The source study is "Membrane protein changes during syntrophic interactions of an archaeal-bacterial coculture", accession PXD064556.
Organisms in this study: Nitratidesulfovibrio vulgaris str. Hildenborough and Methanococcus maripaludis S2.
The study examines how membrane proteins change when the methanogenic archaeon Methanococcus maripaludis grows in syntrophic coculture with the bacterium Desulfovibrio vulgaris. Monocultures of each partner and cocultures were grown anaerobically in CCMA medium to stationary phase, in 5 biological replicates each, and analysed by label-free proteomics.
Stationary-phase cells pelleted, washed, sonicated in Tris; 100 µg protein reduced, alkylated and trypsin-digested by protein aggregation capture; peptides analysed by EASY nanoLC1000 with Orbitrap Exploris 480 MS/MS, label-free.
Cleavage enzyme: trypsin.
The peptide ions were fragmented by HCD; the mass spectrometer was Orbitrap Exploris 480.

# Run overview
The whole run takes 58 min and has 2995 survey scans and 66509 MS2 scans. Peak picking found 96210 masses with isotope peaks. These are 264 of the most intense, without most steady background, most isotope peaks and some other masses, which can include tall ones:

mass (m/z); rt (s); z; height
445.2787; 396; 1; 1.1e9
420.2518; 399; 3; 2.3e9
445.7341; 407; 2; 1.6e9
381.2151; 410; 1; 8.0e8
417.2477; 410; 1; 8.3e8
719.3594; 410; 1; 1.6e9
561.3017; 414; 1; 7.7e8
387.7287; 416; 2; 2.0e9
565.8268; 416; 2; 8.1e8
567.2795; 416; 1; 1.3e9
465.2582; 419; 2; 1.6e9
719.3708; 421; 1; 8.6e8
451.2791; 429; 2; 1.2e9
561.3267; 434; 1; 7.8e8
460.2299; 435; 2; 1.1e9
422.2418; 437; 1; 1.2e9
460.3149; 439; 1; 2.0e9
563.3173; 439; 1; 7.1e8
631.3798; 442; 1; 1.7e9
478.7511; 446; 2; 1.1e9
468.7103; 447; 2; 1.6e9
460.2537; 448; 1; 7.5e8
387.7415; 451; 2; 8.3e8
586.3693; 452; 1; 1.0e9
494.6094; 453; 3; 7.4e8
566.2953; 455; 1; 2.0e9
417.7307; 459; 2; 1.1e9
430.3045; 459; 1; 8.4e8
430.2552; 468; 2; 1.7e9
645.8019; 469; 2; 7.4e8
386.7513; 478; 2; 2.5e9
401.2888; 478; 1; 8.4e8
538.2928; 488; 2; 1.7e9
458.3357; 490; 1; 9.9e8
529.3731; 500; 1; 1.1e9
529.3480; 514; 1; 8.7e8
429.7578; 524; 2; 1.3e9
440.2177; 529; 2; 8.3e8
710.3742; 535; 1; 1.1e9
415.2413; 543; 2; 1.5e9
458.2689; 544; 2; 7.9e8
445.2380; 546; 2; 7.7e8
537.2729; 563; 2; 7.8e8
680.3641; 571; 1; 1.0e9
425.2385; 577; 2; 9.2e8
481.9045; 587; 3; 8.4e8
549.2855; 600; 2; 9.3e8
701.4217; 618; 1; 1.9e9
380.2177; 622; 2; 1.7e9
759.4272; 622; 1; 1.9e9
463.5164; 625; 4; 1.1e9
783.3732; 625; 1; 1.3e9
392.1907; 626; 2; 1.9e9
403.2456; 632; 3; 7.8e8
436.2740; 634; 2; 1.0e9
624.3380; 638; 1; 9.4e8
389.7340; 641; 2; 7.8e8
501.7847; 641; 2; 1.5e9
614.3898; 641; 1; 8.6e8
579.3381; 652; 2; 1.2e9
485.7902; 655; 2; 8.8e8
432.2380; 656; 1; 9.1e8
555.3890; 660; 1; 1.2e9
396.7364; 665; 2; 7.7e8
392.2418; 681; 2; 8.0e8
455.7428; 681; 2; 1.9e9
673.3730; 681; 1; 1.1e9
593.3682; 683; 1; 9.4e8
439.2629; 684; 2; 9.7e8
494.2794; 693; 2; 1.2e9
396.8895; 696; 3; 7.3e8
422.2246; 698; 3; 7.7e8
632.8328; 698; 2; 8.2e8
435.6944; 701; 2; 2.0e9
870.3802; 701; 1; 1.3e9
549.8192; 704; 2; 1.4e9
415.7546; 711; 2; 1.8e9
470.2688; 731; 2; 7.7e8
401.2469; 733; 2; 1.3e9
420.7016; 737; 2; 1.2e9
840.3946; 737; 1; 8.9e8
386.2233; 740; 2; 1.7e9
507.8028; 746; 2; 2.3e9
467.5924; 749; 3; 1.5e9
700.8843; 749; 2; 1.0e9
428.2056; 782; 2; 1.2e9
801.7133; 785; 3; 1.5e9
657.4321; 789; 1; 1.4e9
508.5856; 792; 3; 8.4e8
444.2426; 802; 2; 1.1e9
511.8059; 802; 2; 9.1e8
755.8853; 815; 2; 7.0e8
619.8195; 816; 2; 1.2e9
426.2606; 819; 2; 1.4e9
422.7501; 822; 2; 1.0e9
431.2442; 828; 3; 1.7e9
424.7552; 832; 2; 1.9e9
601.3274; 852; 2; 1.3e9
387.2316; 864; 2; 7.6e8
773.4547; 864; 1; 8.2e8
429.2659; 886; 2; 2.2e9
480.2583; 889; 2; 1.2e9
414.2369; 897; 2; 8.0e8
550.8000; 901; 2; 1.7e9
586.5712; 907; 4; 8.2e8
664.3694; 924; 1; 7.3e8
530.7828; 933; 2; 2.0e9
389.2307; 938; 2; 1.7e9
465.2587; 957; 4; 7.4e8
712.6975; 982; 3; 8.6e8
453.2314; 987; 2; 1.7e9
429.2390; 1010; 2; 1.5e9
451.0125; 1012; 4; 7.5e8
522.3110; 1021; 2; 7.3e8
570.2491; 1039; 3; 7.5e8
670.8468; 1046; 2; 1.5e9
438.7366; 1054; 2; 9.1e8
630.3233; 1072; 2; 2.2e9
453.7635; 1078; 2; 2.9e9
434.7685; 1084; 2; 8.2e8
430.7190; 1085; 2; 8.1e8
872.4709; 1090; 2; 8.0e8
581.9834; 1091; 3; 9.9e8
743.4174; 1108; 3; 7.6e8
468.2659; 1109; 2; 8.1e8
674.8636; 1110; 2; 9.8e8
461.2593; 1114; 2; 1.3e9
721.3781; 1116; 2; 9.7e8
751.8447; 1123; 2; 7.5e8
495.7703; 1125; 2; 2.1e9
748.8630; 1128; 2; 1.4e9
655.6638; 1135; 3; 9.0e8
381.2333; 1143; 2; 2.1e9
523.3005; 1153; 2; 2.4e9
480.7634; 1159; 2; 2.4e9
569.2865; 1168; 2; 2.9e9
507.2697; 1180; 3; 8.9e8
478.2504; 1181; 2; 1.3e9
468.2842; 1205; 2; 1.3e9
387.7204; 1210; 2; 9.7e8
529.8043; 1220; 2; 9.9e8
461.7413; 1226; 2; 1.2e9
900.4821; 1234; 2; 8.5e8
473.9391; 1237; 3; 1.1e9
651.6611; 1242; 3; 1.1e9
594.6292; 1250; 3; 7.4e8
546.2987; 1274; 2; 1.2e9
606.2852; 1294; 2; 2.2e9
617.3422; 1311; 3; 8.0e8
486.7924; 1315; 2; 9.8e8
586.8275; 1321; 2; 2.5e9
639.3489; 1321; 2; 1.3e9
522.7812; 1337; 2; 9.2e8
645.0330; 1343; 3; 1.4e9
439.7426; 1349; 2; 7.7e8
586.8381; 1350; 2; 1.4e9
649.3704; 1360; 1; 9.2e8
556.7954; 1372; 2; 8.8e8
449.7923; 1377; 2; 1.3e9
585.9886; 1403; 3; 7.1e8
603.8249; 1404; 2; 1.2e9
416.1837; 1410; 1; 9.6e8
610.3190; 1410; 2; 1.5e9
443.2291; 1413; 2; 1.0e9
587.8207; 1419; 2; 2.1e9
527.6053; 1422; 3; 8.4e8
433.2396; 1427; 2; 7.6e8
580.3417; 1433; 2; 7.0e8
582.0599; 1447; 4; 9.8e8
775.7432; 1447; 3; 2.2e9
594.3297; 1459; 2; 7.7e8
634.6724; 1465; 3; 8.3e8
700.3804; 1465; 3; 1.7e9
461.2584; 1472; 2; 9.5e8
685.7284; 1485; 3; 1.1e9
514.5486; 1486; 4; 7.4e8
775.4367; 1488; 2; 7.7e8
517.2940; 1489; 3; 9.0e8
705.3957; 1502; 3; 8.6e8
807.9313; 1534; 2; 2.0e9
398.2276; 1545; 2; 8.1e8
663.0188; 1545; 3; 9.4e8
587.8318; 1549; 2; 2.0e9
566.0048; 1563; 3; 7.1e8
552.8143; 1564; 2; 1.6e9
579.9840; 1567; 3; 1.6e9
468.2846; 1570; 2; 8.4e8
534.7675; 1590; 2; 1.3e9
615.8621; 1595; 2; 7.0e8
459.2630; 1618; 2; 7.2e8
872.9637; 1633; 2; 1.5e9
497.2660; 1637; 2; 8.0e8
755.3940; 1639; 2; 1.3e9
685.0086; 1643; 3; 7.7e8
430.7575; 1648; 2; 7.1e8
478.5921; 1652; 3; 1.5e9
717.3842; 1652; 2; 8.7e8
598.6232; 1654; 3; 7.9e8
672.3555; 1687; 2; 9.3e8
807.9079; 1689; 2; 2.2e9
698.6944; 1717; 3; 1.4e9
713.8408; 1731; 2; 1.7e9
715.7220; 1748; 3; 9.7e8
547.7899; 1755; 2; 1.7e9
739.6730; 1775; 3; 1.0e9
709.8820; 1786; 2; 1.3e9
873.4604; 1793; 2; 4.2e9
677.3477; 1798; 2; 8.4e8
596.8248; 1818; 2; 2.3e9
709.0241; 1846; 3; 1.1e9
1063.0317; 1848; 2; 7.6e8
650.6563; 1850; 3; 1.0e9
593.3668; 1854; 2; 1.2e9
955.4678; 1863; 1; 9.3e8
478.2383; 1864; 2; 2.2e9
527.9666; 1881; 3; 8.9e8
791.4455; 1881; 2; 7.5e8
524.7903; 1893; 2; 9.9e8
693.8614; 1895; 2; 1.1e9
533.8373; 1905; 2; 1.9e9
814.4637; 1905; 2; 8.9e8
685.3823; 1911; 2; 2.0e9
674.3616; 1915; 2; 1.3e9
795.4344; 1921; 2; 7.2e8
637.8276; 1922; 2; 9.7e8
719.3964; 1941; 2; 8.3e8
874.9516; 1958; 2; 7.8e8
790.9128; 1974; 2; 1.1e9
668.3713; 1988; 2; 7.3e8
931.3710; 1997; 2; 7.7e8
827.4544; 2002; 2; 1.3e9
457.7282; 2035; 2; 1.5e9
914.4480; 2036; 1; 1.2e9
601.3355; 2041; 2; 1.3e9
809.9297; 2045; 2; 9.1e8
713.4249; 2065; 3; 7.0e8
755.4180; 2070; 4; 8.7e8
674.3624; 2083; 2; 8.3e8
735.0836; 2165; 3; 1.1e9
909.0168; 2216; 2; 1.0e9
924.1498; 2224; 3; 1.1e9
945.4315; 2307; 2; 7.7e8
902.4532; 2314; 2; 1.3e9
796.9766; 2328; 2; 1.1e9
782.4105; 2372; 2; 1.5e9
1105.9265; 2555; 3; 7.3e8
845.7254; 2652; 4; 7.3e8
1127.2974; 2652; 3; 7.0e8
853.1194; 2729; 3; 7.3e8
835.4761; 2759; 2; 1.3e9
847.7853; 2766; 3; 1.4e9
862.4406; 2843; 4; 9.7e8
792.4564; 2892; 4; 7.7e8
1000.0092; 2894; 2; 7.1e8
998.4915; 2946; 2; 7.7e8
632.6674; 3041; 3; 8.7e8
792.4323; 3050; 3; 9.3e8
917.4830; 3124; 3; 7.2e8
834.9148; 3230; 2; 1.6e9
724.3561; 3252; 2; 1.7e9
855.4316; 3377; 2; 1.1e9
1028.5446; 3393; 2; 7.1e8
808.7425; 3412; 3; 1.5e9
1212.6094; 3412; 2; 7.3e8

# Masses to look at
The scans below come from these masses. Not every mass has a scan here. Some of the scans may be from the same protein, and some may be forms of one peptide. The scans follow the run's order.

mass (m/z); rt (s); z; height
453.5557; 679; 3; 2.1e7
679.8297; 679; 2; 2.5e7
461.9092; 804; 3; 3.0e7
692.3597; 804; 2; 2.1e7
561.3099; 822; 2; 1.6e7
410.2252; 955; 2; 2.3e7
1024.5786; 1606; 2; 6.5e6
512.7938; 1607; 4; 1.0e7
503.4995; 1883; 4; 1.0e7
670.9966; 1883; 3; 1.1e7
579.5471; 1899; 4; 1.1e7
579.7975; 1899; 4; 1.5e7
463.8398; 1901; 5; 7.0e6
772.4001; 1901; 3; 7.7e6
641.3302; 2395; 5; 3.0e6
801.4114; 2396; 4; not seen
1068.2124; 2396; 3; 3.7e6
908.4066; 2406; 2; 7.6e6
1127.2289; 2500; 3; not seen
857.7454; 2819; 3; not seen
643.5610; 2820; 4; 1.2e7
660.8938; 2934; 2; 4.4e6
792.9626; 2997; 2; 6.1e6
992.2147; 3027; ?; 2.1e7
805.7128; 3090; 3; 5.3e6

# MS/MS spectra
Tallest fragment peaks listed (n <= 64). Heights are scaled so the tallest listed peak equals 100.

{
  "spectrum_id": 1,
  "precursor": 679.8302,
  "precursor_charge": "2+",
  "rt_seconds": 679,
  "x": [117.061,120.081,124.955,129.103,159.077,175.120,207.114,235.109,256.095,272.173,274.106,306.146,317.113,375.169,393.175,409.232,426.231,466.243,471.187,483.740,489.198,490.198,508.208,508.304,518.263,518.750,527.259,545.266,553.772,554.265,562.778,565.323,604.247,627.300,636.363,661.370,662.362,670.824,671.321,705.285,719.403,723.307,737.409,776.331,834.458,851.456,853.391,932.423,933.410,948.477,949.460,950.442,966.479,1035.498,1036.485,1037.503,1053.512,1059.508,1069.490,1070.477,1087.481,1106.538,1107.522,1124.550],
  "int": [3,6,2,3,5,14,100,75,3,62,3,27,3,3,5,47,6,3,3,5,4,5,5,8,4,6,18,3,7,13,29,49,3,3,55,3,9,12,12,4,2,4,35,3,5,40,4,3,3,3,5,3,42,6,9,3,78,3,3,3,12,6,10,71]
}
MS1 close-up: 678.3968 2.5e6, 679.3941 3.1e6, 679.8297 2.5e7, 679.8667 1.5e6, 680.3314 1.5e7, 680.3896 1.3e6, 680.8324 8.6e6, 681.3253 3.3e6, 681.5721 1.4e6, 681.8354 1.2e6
Proposed peptides:
#1 SFASDNTAGVHPR (prob. 99%)
Protein: Threonine aldolase, low-specificity (ltaE, Q72AW2, Nitratidesulfovibrio vulgaris)
What each peak is:
207.114  a2
1053.512  y10
235.109  b2
1124.550  y11
272.173  y2
636.363  y6
565.323  y5
409.232  y3
966.479  y9
851.456  y8
737.409  y7
562.778  y11²⁺
306.146  b3
527.259  y10²⁺
175.120  y1
554.265  y11-NH3²⁺
671.321  precursor-NH3²⁺
1087.481  b11
670.824  precursor-H2O²⁺
1107.522  y11-NH3
1036.485  y10-NH3
508.304  y4
553.772  y11-H2O²⁺
120.081  imm F
1035.498  y10-H2O
518.750  y10-NH3²⁺
1106.538  y11-H2O
426.231  y8²⁺
393.175  b4
949.460  y9-NH3
483.740  y9²⁺
508.208  b5
159.077  int. AS
490.198  b5-H2O
705.285  b7-H2O
274.106  int. ASD
932.423  b10-H2O
375.169  b4-H2O
776.331  b8-H2O
256.095  int. ASD-H2O
948.477  y9-H2O
317.113  int. SDN
719.403  y7-H2O

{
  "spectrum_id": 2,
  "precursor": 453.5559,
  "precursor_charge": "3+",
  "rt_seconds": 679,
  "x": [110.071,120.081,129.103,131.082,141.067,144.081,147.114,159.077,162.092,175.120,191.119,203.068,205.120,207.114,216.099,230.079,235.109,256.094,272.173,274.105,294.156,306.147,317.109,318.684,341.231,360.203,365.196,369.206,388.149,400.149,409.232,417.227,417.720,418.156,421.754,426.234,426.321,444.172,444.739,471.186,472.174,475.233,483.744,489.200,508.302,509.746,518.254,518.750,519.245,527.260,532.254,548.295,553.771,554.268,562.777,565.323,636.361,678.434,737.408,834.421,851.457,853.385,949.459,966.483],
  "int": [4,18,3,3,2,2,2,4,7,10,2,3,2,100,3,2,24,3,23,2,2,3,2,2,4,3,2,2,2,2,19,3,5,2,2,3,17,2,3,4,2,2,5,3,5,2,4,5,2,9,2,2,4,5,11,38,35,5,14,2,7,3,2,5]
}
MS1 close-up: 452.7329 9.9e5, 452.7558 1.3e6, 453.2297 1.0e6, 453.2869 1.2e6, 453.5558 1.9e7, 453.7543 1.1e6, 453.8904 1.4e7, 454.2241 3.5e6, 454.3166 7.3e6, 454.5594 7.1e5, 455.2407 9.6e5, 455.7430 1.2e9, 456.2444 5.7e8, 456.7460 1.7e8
Same neutral mass as scan 1, in a different charge state and at about the same time. Shared peaks include scan 1's y6, y7, y8, y8²⁺, y9, y9²⁺, y10²⁺ and y11²⁺.
Proposed peptides:
#1 SFASDNTAGVHPR (prob. 99%)
Protein: Threonine aldolase, low-specificity (ltaE, Q72AW2, Nitratidesulfovibrio vulgaris)
What each peak is:
207.114  a2
565.323  y5
636.361  y6
235.109  b2
272.173  y2
409.232  y3
120.081  imm F
737.408  y7
562.777  y11²⁺
175.120  y1
527.260  y10²⁺
851.457  y8
554.268  y11-NH3²⁺
518.750  y10-NH3²⁺
966.483  y9
508.302  y4
483.744  y9²⁺
417.720  y8-NH3²⁺
159.077  int. AS
110.071  imm H
553.771  y11-H2O²⁺
518.254  y10-H2O²⁺
426.234  y8²⁺
256.094  int. ASD-H2O
203.068  int. SD
417.227  y8-H2O²⁺
131.082  int. AS-CO
360.203  y7-H2O²⁺
216.099  int. NT
306.147  b3
475.233  y9-NH3²⁺
949.459  y9-NH3
369.206  y7²⁺
548.295  y5-NH3
834.421  y8-NH3
418.156  int. SDNT
205.120  y3²⁺
141.067  int. AS-H2O
388.149  int. ASDN
318.684  y6²⁺
274.105  int. ASD
294.156  int. GVH
230.079  int. DN
317.109  int. SDN
365.196  int. AGVH

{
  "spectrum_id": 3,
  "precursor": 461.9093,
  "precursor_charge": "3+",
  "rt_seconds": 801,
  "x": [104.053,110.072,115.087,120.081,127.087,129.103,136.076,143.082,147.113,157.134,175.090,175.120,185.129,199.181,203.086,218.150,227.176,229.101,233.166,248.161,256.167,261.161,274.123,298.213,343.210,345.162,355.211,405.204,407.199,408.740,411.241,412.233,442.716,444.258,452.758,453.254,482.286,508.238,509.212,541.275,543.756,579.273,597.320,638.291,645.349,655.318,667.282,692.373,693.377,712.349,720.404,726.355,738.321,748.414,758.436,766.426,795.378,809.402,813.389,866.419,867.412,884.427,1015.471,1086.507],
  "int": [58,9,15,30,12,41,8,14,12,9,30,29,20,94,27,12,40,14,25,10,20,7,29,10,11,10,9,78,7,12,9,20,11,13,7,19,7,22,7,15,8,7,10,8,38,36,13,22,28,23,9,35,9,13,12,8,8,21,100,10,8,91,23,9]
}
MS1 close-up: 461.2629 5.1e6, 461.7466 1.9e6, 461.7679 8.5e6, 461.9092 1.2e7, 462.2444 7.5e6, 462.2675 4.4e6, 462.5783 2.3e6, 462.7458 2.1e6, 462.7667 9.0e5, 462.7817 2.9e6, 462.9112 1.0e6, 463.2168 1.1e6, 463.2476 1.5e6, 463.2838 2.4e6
Proposed peptides:
#1 ILAAMASANEGHAK (prob. 99%)
Protein: Threonine aldolase, low-specificity (ltaE, Q72AW2, Nitratidesulfovibrio vulgaris)
What each peak is:
813.389  y8
199.181  a2
884.427  y9
104.053  imm M
129.103  y1-H2O
227.176  b2
655.318  y6
726.355  y7
175.090  int. AM-CO
274.123  int. AAM
203.086  int. AM
1015.471  y10
508.238  y10²⁺
412.233  y4
256.167  int. LAA
185.129  int. LA
115.087  int. AA-CO
541.275  y5
143.082  int. AA
147.113  y1
218.150  y2
442.716  y9²⁺
345.162  int. AAMA
298.213  b3
866.419  y9-H2O
355.211  y3
157.134  int. LA-CO
1086.507  y11
110.072  imm H
638.291  y6-NH3
795.378  y8-H2O
543.756  y11²⁺
482.286  b5-H2O
579.273  y12²⁺
407.199  y8²⁺

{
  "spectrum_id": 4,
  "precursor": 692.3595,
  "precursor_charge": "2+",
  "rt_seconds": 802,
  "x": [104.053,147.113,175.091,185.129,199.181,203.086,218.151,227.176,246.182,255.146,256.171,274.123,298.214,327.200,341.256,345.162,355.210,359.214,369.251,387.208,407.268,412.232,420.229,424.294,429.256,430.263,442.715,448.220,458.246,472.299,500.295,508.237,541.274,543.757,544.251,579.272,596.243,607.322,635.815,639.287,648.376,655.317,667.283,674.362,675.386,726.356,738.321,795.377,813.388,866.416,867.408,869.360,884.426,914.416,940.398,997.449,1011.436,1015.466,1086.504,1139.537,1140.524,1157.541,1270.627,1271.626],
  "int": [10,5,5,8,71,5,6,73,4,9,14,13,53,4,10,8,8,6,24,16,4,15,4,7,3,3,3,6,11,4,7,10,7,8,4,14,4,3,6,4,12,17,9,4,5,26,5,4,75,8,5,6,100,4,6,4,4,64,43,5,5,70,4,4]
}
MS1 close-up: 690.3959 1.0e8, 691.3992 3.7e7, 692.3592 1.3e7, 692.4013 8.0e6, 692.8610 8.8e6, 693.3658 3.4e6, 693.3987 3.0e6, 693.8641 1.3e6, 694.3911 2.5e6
The same neutral mass as scan 3, in a different charge state and at about the same time. The peaks in common include scan 3's y8, y9, y9²⁺, y10, y10²⁺, y11, y11²⁺ and y12²⁺.
Proposed peptides:
#1 ILAAMASANEGHAK (prob. 99%)
Protein: Threonine aldolase, low-specificity (ltaE, Q72AW2, Nitratidesulfovibrio vulgaris)
What each peak is:
884.426  y9
813.388  y8
227.176  b2
199.181  a2
1157.541  y12
1015.466  y10
298.214  b3
1086.504  y11
726.356  y7
369.251  b4
655.317  y6
387.208  int. LAAM
412.232  y4
579.272  y12²⁺
274.123  int. AAM
104.053  imm M
341.256  a4
508.237  y10²⁺
185.129  int. LA
866.416  y9-H2O
355.210  y3
543.757  y11²⁺
345.162  int. AAMA
500.295  b5
541.274  y5
635.815  y13²⁺
218.151  y2
203.086  int. AM
147.113  y1
1139.537  y12-H2O
1140.524  y12-NH3
175.091  int. AM-CO
472.299  a5
795.377  y8-H2O
1271.626  y13 13C
1270.627  y13
997.449  y10-H2O
442.715  y9²⁺

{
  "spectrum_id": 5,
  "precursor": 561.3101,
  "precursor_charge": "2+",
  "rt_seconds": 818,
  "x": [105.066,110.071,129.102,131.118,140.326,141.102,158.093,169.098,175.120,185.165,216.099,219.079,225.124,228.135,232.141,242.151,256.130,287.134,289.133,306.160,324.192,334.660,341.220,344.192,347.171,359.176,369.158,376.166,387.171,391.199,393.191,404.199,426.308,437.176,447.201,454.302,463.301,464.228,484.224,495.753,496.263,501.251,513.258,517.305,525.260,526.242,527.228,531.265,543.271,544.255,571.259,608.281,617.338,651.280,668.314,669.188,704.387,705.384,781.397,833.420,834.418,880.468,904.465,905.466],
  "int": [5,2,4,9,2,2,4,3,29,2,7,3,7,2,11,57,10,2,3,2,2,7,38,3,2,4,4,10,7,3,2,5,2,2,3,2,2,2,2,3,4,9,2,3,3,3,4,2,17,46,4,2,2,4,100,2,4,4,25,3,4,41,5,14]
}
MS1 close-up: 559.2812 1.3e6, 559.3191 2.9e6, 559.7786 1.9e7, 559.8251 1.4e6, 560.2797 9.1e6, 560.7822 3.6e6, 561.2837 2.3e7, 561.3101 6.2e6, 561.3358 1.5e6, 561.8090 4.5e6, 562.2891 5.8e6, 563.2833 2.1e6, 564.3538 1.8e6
Proposed peptides:
#1 LQVIPSHDGR (prob. 99%)
Protein: Threonine aldolase, low-specificity (ltaE, Q72AW2, Nitratidesulfovibrio vulgaris)
What each peak is:
668.314  y6
242.151  b2
880.468  y8
341.220  b3
175.120  y1
781.397  y7
232.141  y2
334.660  y6²⁺
225.124  b2-NH3
571.259  y5
651.280  y6-NH3
158.093  y1-NH3
391.199  y7²⁺
228.135  int. QV
110.071  imm H
426.308  a4
454.302  b4
484.224  y4
324.192  b3-NH3
347.171  y3
437.176  int. PSHD

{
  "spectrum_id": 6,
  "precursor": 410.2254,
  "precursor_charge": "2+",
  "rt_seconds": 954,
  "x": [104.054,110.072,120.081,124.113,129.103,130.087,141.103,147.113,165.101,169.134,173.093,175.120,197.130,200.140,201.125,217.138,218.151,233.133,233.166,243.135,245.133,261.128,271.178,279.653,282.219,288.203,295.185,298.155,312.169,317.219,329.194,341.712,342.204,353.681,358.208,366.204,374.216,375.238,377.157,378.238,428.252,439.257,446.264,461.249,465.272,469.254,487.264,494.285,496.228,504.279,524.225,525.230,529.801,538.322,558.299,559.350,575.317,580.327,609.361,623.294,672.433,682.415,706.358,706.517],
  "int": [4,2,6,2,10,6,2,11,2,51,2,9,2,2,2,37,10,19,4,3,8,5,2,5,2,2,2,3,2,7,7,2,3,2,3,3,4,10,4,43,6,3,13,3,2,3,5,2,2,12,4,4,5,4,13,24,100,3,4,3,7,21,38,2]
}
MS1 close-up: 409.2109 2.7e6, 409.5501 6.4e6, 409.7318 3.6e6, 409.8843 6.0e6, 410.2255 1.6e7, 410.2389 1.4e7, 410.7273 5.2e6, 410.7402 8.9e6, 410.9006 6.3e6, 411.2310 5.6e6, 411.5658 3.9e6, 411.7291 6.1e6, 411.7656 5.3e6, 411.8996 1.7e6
Proposed peptides:
#1 LMAESLR (prob. 95%)
Protein: Threonine aldolase, low-specificity (ltaE, Q72AW2, Nitratidesulfovibrio vulgaris)
What each peak is:
575.317  y5
706.358  y6
217.138  a2
504.279  y4
375.238  y3
175.120  y1
245.133  b2
104.054  imm M
358.208  y3-NH3
271.178  y2-NH3
201.125  int. SL
288.203  y2
353.681  y6²⁺
Apparently also in the isolation window: M[Oxidation]LIEVAK/2 at m/z 410.24, with y1 147.113, y2 218.151, b2 261.128, y3 317.219, y4 446.264, y5 559.350, y6 672.433

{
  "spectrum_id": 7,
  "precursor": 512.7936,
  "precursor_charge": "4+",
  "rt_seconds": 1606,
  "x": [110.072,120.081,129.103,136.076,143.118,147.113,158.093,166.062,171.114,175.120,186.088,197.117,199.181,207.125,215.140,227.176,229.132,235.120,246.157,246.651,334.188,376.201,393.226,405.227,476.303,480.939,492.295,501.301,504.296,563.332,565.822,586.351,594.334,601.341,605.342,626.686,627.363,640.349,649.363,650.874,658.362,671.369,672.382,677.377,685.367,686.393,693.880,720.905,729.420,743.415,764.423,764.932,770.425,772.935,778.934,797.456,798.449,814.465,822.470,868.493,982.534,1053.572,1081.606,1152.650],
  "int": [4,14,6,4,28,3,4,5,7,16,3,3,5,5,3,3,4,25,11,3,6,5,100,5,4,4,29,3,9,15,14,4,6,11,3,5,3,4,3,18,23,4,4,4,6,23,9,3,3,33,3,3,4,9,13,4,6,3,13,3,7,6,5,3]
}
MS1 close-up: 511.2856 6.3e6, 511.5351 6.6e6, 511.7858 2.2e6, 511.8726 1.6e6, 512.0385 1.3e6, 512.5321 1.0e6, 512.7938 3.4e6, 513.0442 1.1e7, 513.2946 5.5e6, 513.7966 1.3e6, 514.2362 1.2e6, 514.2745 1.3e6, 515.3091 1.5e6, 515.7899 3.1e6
Proposed peptides:
#1 GLPHVTITRPVEANAVFAR (prob. 99%)
Protein: Threonine aldolase, low-specificity (ltaE, Q72AW2, Nitratidesulfovibrio vulgaris)
What each peak is:
393.226  y3
743.415  b14²⁺
492.295  y4
143.118  a2
235.120  int. PH
686.393  b13²⁺
650.874  b12²⁺
175.120  y1
563.332  y5
120.081  imm F
778.934  b15²⁺
822.470  y15²⁺
246.157  y2
504.296  b5
772.935  y14²⁺
171.114  b2
334.188  int. PHV
594.334  y16³⁺
405.227  b4
626.686  y17³⁺
207.125  int. PH-CO
376.201  y3-NH3
677.377  y6
110.072  imm H
586.351  b11²⁺
158.093  y1-NH3
229.132  y2-NH3
770.425  b15-NH3²⁺
476.303  a5
764.932  y14-NH3²⁺ 13C
197.117  y3²⁺
246.651  y4²⁺
605.342  b6
215.140  int. TI
764.423  y14-NH3²⁺
186.088  int. AN

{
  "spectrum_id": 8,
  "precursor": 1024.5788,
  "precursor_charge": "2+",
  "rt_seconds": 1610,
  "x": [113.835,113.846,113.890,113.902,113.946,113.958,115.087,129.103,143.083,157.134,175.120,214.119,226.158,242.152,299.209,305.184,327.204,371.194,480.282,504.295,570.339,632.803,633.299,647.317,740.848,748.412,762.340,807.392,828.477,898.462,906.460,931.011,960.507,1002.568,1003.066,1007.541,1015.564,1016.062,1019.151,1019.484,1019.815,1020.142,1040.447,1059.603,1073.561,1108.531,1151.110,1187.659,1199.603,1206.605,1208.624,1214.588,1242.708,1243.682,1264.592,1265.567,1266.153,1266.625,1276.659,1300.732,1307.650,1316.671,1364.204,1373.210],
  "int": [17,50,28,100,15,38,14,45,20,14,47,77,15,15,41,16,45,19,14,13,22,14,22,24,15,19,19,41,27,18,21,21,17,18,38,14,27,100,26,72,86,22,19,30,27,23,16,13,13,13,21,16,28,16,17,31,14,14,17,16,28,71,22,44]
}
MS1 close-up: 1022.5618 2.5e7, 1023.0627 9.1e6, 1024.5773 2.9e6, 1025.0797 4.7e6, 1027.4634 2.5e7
Proposed peptides:
#1 GLPHVTITRPVEANAVFAR (prob. 90%)
Protein: Threonine aldolase, low-specificity (ltaE, Q72AW2, Nitratidesulfovibrio vulgaris)
What each peak is:
1016.062  precursor-NH3²⁺
175.120  y1
828.477  b16²⁺
1073.561  y10
1015.564  precursor-H2O²⁺
931.011  y17-NH3²⁺
748.412  y7
1300.732  b12
504.295  b5

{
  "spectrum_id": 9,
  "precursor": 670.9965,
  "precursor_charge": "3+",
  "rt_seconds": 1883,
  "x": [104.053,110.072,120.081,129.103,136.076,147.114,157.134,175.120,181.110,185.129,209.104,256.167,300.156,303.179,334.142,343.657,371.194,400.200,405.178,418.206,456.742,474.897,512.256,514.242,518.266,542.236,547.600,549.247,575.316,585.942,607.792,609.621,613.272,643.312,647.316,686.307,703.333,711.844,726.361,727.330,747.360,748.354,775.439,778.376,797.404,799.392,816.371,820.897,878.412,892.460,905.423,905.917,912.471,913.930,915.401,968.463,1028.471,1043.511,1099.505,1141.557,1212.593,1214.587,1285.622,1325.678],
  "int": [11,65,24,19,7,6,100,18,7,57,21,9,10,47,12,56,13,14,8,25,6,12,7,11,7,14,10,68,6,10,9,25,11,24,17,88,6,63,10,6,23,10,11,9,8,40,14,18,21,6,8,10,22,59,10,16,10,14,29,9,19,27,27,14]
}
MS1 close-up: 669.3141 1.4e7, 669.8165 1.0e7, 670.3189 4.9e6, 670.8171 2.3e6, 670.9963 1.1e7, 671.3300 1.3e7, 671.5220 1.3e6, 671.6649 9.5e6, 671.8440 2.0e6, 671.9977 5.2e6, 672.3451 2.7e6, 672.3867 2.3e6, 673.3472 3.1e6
Proposed peptides:
#1 ALADFAHANGMLLHMDGAR (prob. 99%)
Protein: Threonine aldolase, low-specificity (ltaE, Q72AW2, Nitratidesulfovibrio vulgaris)
What each peak is:
157.134  a2
686.307  y6
549.247  y5
110.072  imm H
711.844  y13²⁺
913.930  y17²⁺
185.129  b2
343.657  y6²⁺
303.179  y3
799.392  y7
1099.505  b11
1285.622  y12
1214.587  y11
609.621  y17³⁺
418.206  y4
643.312  y12²⁺
120.081  imm F
747.360  y14²⁺
912.471  y8
878.412  y16²⁺
209.104  int. AH
1212.593  b12
820.897  y15²⁺
175.120  y1
647.316  y18³⁺
968.463  b10
400.200  y7²⁺
1043.511  y9
1325.678  b13
371.194  b4
334.142  int. ADF
104.053  imm M
585.942  y16³⁺
905.917  y17-NH3²⁺ 13C
726.361  b7
300.156  int. LAD
256.167  b3
607.792  y11²⁺
797.404  b8
905.423  y17-NH3²⁺
405.178  int. ADFA
181.110  int. AH-CO
518.266  b5
703.333  y13-NH3²⁺
456.742  y8²⁺

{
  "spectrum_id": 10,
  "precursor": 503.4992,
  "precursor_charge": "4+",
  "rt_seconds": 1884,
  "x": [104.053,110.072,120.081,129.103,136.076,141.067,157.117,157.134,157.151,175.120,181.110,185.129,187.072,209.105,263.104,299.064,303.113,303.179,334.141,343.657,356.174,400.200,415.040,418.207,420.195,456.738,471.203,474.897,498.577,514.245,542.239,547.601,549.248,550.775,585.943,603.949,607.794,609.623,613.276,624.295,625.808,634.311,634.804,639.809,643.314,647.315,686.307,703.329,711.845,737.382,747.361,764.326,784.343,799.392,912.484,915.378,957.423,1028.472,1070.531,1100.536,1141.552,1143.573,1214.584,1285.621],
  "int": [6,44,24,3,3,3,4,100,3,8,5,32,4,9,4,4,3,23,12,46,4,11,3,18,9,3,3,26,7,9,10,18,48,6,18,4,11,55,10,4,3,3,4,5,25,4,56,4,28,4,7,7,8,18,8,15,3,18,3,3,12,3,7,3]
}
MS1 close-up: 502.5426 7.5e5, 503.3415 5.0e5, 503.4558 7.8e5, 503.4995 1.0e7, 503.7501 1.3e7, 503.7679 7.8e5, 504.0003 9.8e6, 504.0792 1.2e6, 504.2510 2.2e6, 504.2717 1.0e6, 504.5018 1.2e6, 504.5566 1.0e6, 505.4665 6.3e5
The same neutral mass as scan 9, in a different charge state and at about the same time. Shared peaks include scan 9's y11²⁺, y12, y12²⁺, y13²⁺, y14²⁺, y16³⁺, y17³⁺ and y18³⁺.
Proposed peptides:
#1 ALADFAHANGMLLHMDGAR (prob. 99%)
Protein: Threonine aldolase, low-specificity (ltaE, Q72AW2, Nitratidesulfovibrio vulgaris)
What each peak is:
157.134  a2
686.307  y6
609.623  y17³⁺
549.248  y5
343.657  y6²⁺
110.072  imm H
185.129  b2
711.845  y13²⁺
474.897  y13³⁺
643.314  y12²⁺
120.081  imm F
303.179  y3
418.207  y4
547.601  y15³⁺
585.943  y16³⁺
799.392  y7
334.141  int. ADF
400.200  y7²⁺
607.794  y11²⁺
209.105  int. AH
175.120  y1
912.484  y8
747.361  y14²⁺
498.577  y14³⁺
1214.584  y11
550.775  y10²⁺
104.053  imm M
181.110  int. AH-CO
647.315  y18³⁺
356.174  int. FAH
263.104  int. DF
187.072  int. AD
703.329  y13-NH3²⁺
634.804  y12-NH3²⁺
634.311  y12-H2O²⁺
456.738  y8²⁺
1100.536  y10
303.113  int. NGM
1285.621  y12
471.203  int. DFAH

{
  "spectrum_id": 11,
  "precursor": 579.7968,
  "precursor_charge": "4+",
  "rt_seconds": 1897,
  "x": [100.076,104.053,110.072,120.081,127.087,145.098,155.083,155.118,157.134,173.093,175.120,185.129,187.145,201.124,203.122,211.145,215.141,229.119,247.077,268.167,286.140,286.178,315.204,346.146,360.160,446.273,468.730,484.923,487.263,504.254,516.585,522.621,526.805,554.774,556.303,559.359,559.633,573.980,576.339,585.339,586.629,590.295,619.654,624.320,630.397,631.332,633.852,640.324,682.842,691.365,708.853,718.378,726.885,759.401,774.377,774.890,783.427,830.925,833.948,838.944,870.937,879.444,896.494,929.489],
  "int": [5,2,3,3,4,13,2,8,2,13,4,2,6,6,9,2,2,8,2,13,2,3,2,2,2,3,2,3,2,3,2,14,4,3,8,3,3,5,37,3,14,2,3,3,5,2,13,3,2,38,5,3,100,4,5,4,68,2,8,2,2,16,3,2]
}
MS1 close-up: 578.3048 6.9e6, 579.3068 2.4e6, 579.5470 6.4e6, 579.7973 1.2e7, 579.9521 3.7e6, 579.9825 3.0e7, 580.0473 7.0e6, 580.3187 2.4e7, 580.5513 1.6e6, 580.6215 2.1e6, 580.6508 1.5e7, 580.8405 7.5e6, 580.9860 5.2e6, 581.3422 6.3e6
Proposed peptides:
#1 VMDIVPLMHSLGNFHHSQPR at M+1 (prob. 95%)
Protein: Threonine aldolase, low-specificity (ltaE, Q72AW2, Nitratidesulfovibrio vulgaris)
What each peak is:
879.444  y15²⁺
586.629  y15³⁺
203.122  a2
708.853  y12²⁺
774.377  y13²⁺
175.120  y1
624.320  y5
640.324  y11²⁺
120.081  imm F
619.654  y16³⁺
110.072  imm H
104.053  imm M
487.263  y4
346.146  b3
830.925  y14²⁺
516.585  y13³⁺
870.937  y15-NH3²⁺

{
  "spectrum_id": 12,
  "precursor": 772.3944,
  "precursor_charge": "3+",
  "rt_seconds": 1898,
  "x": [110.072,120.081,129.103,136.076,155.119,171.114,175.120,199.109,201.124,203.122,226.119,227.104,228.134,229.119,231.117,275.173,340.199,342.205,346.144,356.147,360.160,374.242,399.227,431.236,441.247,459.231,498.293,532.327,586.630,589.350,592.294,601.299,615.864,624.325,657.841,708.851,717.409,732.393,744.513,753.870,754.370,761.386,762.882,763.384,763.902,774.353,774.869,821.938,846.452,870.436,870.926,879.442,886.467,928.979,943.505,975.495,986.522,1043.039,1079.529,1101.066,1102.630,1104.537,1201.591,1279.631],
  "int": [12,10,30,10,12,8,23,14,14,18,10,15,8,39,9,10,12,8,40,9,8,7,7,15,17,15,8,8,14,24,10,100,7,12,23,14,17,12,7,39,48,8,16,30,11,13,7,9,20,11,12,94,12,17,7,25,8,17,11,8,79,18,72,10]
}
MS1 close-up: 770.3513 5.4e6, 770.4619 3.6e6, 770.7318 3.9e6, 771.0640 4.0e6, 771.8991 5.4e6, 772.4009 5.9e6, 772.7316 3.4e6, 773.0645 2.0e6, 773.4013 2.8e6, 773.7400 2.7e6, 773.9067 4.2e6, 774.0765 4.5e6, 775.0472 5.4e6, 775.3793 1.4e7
Proposed peptides:
#1 VMDIVPLMHSLGNFHHSQPR (prob. 99%)
Protein: Threonine aldolase, low-specificity (ltaE, Q72AW2, Nitratidesulfovibrio vulgaris)
What each peak is:
879.442  y15²⁺
346.144  b3
175.120  y1
203.122  a2
928.979  y16²⁺
1043.039  y18²⁺
431.236  a4
459.231  b4
708.851  y12²⁺
870.926  y15-NH3²⁺
624.325  y5
110.072  imm H
870.436  y15-H2O²⁺
1079.529  y9
1279.631  y11
120.081  imm F
231.117  b2
761.386  y6
360.160  int. MDI

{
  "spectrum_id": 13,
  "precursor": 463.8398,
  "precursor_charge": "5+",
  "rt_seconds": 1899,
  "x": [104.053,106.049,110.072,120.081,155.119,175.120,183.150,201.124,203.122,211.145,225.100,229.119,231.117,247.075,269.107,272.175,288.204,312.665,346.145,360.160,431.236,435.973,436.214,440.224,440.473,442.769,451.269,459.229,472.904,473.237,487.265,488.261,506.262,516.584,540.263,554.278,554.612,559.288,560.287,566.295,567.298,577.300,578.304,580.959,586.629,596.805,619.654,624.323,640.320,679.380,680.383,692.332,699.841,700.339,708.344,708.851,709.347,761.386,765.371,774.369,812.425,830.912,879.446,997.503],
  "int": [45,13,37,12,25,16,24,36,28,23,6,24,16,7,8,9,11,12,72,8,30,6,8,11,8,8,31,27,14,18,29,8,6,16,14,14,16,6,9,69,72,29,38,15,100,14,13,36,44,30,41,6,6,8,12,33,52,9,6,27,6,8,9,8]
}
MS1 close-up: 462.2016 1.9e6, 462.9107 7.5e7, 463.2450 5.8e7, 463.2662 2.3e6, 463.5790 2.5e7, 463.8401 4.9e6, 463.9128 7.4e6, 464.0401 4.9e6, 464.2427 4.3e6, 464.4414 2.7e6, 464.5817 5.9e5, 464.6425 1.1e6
Same neutral mass as scan 12, at another charge and at about the same time. The peaks in common include scan 12's b2, b3, b4, y1, y5, y6, y12²⁺ and y15²⁺.
Proposed peptides:
#1 VMDIVPLMHSLGNFHHSQPR (prob. 99%)
Protein: Threonine aldolase, low-specificity (ltaE, Q72AW2, Nitratidesulfovibrio vulgaris)
What each peak is:
586.629  y15³⁺
346.145  b3
709.347  y12²⁺ 13C
104.053  imm M
640.320  y11²⁺
110.072  imm H
624.323  y5
201.124  int. SL
708.851  y12²⁺
431.236  a4
487.265  y4
203.122  a2
774.369  y13²⁺
459.229  b4
183.150  int. PL-CO
229.119  int. DI
211.145  int. PL
473.237  y12³⁺ 13C
554.612  y14³⁺ 13C
516.584  y13³⁺
175.120  y1
231.117  b2
596.805  y10²⁺
540.263  y9²⁺
472.904  y12³⁺
554.278  y14³⁺
619.654  y16³⁺
120.081  imm F
312.665  y5²⁺
761.386  y6
272.175  y2
879.446  y15²⁺
700.339  y12-NH3²⁺
269.107  int. MH
360.160  int. MDI
830.912  y14²⁺
247.075  int. MD
699.841  y12-H2O²⁺
225.100  int. HS
765.371  y13-H2O²⁺
Apparently also in the isolation window: KFETAMLDYLR/3 at m/z 462.91, with y2 288.204, y3 451.269, b4 506.262, y4 566.295, b5 577.300, y5 679.380, b6 708.344

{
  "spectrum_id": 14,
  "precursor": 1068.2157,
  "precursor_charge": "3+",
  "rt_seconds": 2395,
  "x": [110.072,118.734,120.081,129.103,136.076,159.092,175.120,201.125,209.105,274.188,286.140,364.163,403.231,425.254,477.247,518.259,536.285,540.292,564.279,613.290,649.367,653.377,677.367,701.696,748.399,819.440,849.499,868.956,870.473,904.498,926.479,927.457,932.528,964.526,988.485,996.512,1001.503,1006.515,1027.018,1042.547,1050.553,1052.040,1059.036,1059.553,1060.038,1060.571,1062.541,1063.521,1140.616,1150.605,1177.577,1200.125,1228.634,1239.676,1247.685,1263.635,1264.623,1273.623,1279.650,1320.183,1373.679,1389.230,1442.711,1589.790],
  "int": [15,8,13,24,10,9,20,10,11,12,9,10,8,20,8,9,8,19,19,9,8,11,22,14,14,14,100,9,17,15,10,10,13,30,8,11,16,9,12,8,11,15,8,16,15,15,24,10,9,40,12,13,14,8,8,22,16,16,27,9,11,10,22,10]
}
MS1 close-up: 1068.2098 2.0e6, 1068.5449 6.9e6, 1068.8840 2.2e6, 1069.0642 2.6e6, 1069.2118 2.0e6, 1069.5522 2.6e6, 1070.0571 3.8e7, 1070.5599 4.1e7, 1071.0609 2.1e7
Proposed peptides:
#1 LSPEHIAALQKDFYFYEWDPVLHEVR (prob. 99%)
Protein: Threonine aldolase, low-specificity (ltaE, Q72AW2, Nitratidesulfovibrio vulgaris)
What each peak is:
849.499  y7
1150.605  y9
964.526  y8
1279.650  y10
1062.541  precursor-NH3³⁺
677.367  b6
1442.711  y11
1263.635  y20²⁺
425.254  y7²⁺
175.120  y1
540.292  y4
564.279  b5
1001.503  y24³⁺
1060.571  b10
110.072  imm H
819.440  b8
748.399  b7
120.081  imm F
932.528  b9
274.188  y2
1027.018  b17²⁺
1177.577  b19²⁺
653.377  y5
136.076  imm Y
1589.790  y12
364.163  int. PEH
201.125  b2
1063.521  y16-NH3²⁺
159.092  imm W
1320.183  y21²⁺
536.285  a5
649.367  a6
477.247  int. PEHI
403.231  y3

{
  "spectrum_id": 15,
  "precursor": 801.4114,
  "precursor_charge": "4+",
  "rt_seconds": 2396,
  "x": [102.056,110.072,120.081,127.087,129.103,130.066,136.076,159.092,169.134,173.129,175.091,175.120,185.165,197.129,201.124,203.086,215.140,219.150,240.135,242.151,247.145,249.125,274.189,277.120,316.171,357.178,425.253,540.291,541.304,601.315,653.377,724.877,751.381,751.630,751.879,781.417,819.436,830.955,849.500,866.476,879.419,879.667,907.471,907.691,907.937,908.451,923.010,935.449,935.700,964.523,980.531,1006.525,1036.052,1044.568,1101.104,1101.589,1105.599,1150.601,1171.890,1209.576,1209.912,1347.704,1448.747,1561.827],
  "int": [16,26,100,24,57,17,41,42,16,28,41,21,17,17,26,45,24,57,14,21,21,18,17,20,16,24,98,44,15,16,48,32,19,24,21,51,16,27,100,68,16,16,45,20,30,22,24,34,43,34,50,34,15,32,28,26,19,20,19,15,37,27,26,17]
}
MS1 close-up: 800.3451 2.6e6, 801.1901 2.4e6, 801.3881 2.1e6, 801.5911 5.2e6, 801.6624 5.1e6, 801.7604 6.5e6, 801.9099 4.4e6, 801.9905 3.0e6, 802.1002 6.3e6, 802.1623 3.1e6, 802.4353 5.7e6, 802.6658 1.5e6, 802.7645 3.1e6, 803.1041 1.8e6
The same neutral mass as scan 14, in a different charge state and at about the same time. The peaks in common include scan 14's y1, y2, y4, y5, y7, y7²⁺, y8 and y9.
Proposed peptides:
#1 LSPEHIAALQKDFYFYEWDPVLHEVR (prob. 90%)
Protein: Threonine aldolase, low-specificity (ltaE, Q72AW2, Nitratidesulfovibrio vulgaris)
What each peak is:
849.500  y7
120.081  imm F
425.253  y7²⁺
653.377  y5
540.291  y4
159.092  imm W
136.076  imm Y
964.523  y8
173.129  a2
201.124  b2
110.072  imm H
751.630  y24⁴⁺ 13C
175.120  y1
751.879  y24⁴⁺ 13C2
1150.601  y9
751.381  y24⁴⁺
274.189  y2
102.056  imm E
819.436  b8

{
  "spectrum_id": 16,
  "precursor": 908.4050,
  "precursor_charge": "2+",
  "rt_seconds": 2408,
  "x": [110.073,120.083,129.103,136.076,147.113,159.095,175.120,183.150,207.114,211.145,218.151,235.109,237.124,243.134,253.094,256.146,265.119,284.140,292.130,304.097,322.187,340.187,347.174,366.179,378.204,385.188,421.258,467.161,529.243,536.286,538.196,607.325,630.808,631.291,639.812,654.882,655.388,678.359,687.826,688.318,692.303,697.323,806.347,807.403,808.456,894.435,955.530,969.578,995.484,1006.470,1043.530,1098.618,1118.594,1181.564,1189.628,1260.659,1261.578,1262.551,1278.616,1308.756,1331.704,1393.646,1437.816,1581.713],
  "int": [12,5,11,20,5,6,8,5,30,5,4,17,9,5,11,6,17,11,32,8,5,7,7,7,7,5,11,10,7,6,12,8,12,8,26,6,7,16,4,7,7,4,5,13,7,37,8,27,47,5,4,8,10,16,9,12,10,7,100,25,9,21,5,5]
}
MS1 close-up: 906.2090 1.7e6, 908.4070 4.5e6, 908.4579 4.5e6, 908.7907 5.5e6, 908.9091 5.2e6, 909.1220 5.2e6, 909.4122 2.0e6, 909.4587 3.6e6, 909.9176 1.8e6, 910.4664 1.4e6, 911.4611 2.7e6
Proposed peptides:
#1 AYGMDPWTSEAADVFR (prob. 99%)
Protein: Threonine aldolase, low-specificity (ltaE, Q72AW2, Nitratidesulfovibrio vulgaris)
What each peak is:
1278.616  y11
995.484  y9
894.435  y8
292.130  b3
207.114  a2
639.812  y11²⁺
1393.646  y12
136.076  imm Y
235.109  b2
1181.564  y10
678.359  y6
807.403  y7
538.196  b5
630.808  y11-H2O²⁺
421.258  y3
284.140  int. PW
467.161  int. YGMD
607.325  y5
304.097  int. GMD
175.120  y1
688.318  y12-H2O²⁺
536.286  y4
256.146  int. PW-CO
120.083  imm F
322.187  y2
1581.713  y14
385.188  int. PWT
697.323  y12²⁺
Apparently also in the isolation window: HDIYYNTVDGTLAAAYFYKDLAAK/3 at m/z 908.45, with y1 147.113, y2 218.151, b2 253.094, b3 366.179, b4 529.243, b5 692.303, b6 806.347, y7 808.456, y8 955.530, b8 1006.470, y9 1118.594, y10 1189.628, y12 1331.704

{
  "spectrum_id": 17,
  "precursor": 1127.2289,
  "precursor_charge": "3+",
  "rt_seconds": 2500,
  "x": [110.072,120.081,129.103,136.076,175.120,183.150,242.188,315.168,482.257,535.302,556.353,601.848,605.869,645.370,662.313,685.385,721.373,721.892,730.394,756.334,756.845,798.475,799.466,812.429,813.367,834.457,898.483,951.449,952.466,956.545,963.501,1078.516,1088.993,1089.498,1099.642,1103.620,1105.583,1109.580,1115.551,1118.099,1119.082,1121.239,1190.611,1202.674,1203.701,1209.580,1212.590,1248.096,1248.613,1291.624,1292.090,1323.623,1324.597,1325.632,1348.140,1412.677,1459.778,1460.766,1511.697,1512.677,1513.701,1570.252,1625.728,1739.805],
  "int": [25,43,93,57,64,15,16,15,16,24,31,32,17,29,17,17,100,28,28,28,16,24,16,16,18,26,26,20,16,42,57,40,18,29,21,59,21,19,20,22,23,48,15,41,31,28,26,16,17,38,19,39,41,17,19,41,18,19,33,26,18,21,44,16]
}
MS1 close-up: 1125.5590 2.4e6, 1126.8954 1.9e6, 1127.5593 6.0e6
Proposed peptides: unassigned

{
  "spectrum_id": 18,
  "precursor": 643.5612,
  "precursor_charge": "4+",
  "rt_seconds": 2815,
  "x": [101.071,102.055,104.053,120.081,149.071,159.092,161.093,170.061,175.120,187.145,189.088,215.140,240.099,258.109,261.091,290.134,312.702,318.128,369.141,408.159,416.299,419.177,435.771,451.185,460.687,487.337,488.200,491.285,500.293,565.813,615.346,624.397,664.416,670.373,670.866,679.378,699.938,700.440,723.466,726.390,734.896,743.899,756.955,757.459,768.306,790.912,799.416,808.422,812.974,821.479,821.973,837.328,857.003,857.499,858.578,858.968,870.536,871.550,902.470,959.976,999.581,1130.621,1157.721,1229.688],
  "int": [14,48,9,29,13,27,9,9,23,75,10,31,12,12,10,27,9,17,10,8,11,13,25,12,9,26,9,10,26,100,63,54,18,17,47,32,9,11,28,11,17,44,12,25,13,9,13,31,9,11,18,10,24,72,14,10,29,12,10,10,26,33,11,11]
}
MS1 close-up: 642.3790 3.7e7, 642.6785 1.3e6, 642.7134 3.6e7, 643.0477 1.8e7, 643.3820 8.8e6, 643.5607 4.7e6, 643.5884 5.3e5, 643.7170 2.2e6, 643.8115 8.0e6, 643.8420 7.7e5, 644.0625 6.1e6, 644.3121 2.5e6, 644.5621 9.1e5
Proposed peptides:
#1 WMTSFDSTEEQVMEFVHAIKR (prob. 99%)
Protein: Threonine aldolase, low-specificity (ltaE, Q72AW2, Nitratidesulfovibrio vulgaris)
What each peak is:
565.813  y9²⁺
615.346  y10²⁺
624.397  y5
102.055  imm E
670.866  y11-NH3²⁺
743.899  y12²⁺
1130.621  y9
679.378  y11²⁺
808.422  y13²⁺
870.536  y7
120.081  imm F
723.466  y6
159.092  imm W
290.134  a2
999.581  y8
487.337  y4
500.293  y8²⁺
435.771  y7²⁺
175.120  y1
318.128  b2
734.896  y12-H2O²⁺
670.373  y11-H2O²⁺
101.071  imm Q
768.306  b6
799.416  y13-H2O²⁺
419.177  b3
451.185  int. TSFD
240.099  int. EQ-H2O
258.109  int. EQ
416.299  y3
1229.688  y10
959.976  y16²⁺
491.285  y8-H2O²⁺
261.091  int. ME
837.328  b7-H2O
189.088  int. TS
312.702  y5²⁺
488.200  b4-H2O
161.093  int. TS-CO
104.053  imm M
408.159  int. MEF

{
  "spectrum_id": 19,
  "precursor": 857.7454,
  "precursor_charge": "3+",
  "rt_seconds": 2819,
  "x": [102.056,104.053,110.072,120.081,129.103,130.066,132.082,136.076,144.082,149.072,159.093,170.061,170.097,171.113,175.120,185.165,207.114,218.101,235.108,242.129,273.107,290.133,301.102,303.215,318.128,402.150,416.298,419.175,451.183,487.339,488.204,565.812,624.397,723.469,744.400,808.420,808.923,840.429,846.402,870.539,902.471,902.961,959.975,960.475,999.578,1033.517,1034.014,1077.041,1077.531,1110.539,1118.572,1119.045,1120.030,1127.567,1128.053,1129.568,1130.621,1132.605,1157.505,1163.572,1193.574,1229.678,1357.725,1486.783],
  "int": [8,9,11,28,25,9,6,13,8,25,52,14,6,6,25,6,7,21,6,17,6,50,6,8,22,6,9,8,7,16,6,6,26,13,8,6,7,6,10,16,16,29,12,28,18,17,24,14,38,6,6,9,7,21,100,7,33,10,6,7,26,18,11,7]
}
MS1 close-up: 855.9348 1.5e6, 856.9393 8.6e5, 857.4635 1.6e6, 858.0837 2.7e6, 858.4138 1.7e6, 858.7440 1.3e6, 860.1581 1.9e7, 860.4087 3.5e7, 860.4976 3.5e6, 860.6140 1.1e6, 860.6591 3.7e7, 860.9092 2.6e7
The same neutral mass as scan 18, at another charge and at about the same time. Shared peaks include that scan's y6, y7, y8, y9, y9²⁺, y10, y13²⁺ and y16²⁺.
Proposed peptides:
#1 WMTSFDSTEEQVMEFVHAIKR (prob. 99%)
Protein: Threonine aldolase, low-specificity (ltaE, Q72AW2, Nitratidesulfovibrio vulgaris)
What each peak is:
159.093  imm W
290.133  a2
1130.621  y9
120.081  imm F
624.397  y5
175.120  y1
1034.014  y17²⁺ 13C
318.128  b2
1229.678  y10
999.578  y8
1033.517  y17²⁺
902.471  y15²⁺
487.339  y4
870.539  y7
1077.041  y18²⁺
723.469  y6
959.975  y16²⁺
110.072  imm H
1357.725  y11
104.053  imm M
1119.045  y19-NH3²⁺
416.298  y3
419.175  b3
303.215  y2
102.056  imm E
207.114  int. SF-CO
1486.783  y12
808.923  y13²⁺ 13C
451.183  int. TSFD
488.204  b4-H2O
565.812  y9²⁺
235.108  int. SF
808.420  y13²⁺

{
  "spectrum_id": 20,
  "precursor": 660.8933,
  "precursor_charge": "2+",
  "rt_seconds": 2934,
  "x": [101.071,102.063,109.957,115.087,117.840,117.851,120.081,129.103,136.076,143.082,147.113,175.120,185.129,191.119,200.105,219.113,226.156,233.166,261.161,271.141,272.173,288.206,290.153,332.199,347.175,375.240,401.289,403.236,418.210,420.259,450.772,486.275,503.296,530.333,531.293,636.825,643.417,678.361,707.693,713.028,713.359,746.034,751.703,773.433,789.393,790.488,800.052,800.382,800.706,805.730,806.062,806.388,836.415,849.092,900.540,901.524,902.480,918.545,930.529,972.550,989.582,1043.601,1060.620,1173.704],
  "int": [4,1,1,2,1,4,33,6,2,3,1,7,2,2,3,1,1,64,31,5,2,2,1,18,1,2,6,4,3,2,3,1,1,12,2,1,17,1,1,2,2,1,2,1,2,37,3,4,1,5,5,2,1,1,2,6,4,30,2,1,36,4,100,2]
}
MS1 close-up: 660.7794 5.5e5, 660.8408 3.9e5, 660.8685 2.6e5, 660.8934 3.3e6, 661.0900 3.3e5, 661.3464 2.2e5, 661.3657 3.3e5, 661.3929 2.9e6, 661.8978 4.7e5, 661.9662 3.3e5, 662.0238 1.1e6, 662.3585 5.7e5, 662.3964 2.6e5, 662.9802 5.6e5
Proposed peptides:
#1 FIAAQFIELLR (prob. 99%)
Protein: Threonine aldolase, low-specificity (ltaE, Q72AW2, Nitratidesulfovibrio vulgaris)
What each peak is:
1060.620  y9
233.166  a2
790.488  y6
989.582  y8
120.081  imm F
261.161  b2
918.545  y7
332.199  b3
643.417  y5
530.333  y4
175.120  y1
401.289  y3
901.524  y7-NH3
271.141  int. AAQ
902.480  b8-H2O
1043.601  y9-NH3
101.071  imm Q
403.236  b4
418.210  int. AAQF
450.772  y7-H2O²⁺
143.082  int. AA
200.105  int. AQ
531.293  b5
288.206  y2
1173.704  y10
900.540  y7-H2O
115.087  int. AA-CO
185.129  int. IA
375.240  a4
972.550  y8-NH3
503.296  a5
347.175  int. AQF
773.433  b7-H2O
678.361  b6

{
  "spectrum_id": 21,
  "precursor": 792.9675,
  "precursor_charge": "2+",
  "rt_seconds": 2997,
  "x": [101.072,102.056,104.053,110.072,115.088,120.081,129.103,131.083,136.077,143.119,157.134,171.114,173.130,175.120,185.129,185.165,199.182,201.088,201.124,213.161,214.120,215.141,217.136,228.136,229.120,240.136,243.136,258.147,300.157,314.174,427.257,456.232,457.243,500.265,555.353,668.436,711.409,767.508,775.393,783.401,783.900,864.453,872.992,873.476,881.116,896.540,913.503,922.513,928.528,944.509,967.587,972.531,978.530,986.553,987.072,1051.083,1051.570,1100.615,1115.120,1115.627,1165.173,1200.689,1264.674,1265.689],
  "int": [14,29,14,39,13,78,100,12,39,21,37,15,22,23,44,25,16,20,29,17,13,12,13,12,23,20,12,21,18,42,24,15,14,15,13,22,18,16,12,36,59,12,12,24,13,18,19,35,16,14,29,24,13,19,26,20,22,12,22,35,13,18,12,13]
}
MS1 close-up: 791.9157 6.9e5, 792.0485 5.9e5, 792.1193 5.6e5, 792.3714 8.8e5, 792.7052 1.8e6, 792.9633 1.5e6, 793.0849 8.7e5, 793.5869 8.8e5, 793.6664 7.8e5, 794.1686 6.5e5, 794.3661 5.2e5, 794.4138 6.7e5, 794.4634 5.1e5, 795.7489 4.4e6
Proposed peptides: no peptide assigned

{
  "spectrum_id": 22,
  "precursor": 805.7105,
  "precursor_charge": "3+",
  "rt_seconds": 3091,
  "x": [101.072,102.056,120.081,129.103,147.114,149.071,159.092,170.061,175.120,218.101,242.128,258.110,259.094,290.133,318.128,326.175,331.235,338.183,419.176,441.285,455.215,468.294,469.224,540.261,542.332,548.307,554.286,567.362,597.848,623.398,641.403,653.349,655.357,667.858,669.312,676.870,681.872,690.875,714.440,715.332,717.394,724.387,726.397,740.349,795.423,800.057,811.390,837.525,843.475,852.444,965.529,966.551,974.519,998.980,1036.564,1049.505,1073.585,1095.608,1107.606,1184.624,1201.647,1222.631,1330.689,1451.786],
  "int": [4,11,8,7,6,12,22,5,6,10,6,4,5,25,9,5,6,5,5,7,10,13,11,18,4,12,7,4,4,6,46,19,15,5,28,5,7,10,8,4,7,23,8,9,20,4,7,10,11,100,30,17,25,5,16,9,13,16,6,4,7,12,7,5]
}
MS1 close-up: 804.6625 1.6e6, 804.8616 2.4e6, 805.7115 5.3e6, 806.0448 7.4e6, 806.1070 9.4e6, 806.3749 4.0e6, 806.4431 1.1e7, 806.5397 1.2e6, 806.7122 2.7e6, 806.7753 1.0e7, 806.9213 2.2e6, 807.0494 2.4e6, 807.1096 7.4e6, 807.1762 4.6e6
Against scan 19, the neutral mass is about 156.10 Da lighter. Shared peaks include scan 19's b2 and b3. Moved by the same mass: scan 19's y2 to 147.114 (y1 here), y4 to 331.235 (y3 here), y5 to 468.294 (y4 here), y6 to 567.362 (y5 here), y7 to 714.440 (y6 here).
Proposed peptides:
#1 WMTSFDSTEEQVMEFVHAIK (prob. 99%)
Protein: Threonine aldolase, low-specificity (ltaE, Q72AW2, Nitratidesulfovibrio vulgaris)
What each peak is:
974.519  y8
290.133  a2
159.092  imm W
1073.585  y9
468.294  y4
843.475  y7
102.056  imm E
318.128  b2
1049.505  y18²⁺
120.081  imm F
714.440  y6
1201.647  y10
1330.689  y11
129.103  y1-H2O
331.235  y3
147.114  y1
419.176  b3
998.980  y17²⁺
567.362  y5
101.072  imm Q
1184.624  y10-NH3
Apparently also in the isolation window: KVNVTVPVEEVDAALGAAIAMYR/3 at m/z 806.11, with y1 175.120, y2 338.183, b4 441.285, y3 469.224, y4 540.261, b5 542.332, b6 641.403, y5 653.349, y6 724.387, y7 795.423, b8 837.525, y8 852.444, y9 965.529, y10 1036.564, b10 1095.608, y11 1107.606, y12 1222.631, b14 1451.786

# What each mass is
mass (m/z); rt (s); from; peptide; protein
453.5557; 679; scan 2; SFASDNTAGVHPR; ltaE
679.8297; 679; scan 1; SFASDNTAGVHPR; ltaE
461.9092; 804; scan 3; ILAAMASANEGHAK; ltaE
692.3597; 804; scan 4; ILAAMASANEGHAK; ltaE
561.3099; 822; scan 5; LQVIPSHDGR; ltaE
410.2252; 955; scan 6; LMAESLR; ltaE
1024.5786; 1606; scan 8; GLPHVTITRPVEANAVFAR; ltaE
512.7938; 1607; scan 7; GLPHVTITRPVEANAVFAR; ltaE
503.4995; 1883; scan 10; ALADFAHANGMLLHMDGAR; ltaE
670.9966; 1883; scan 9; ALADFAHANGMLLHMDGAR; ltaE
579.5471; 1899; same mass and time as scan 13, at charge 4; VMDIVPLMHSLGNFHHSQPR; ltaE
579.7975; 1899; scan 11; VMDIVPLMHSLGNFHHSQPR at M+1; ltaE
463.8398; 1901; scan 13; VMDIVPLMHSLGNFHHSQPR; ltaE
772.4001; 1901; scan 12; VMDIVPLMHSLGNFHHSQPR; ltaE
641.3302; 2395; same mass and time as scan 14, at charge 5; LSPEHIAALQKDFYFYEWDPVLHEVR; ltaE
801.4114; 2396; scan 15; LSPEHIAALQKDFYFYEWDPVLHEVR; ltaE
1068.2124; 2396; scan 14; LSPEHIAALQKDFYFYEWDPVLHEVR; ltaE
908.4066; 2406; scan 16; AYGMDPWTSEAADVFR; ltaE
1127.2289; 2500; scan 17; unknown; -
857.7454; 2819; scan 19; WMTSFDSTEEQVMEFVHAIKR; ltaE
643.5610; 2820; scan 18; WMTSFDSTEEQVMEFVHAIKR; ltaE
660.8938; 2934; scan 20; FIAAQFIELLR; ltaE
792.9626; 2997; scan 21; unknown; -
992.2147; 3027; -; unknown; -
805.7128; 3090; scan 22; WMTSFDSTEEQVMEFVHAIK; ltaE

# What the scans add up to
- Scans 1, 2, 3, 4, 5, 6, 7, 8, 9, 10, 11, 12, 13, 14, 15, 16, 18, 19, 20 and 22: 12 peptides of Threonine aldolase, low-specificity (ltaE, Q72AW2, Nitratidesulfovibrio vulgaris). These scans cover residues 4-46, 103-112, 115-134, 155-173, 239-249 and 266-338 of its 340 residues.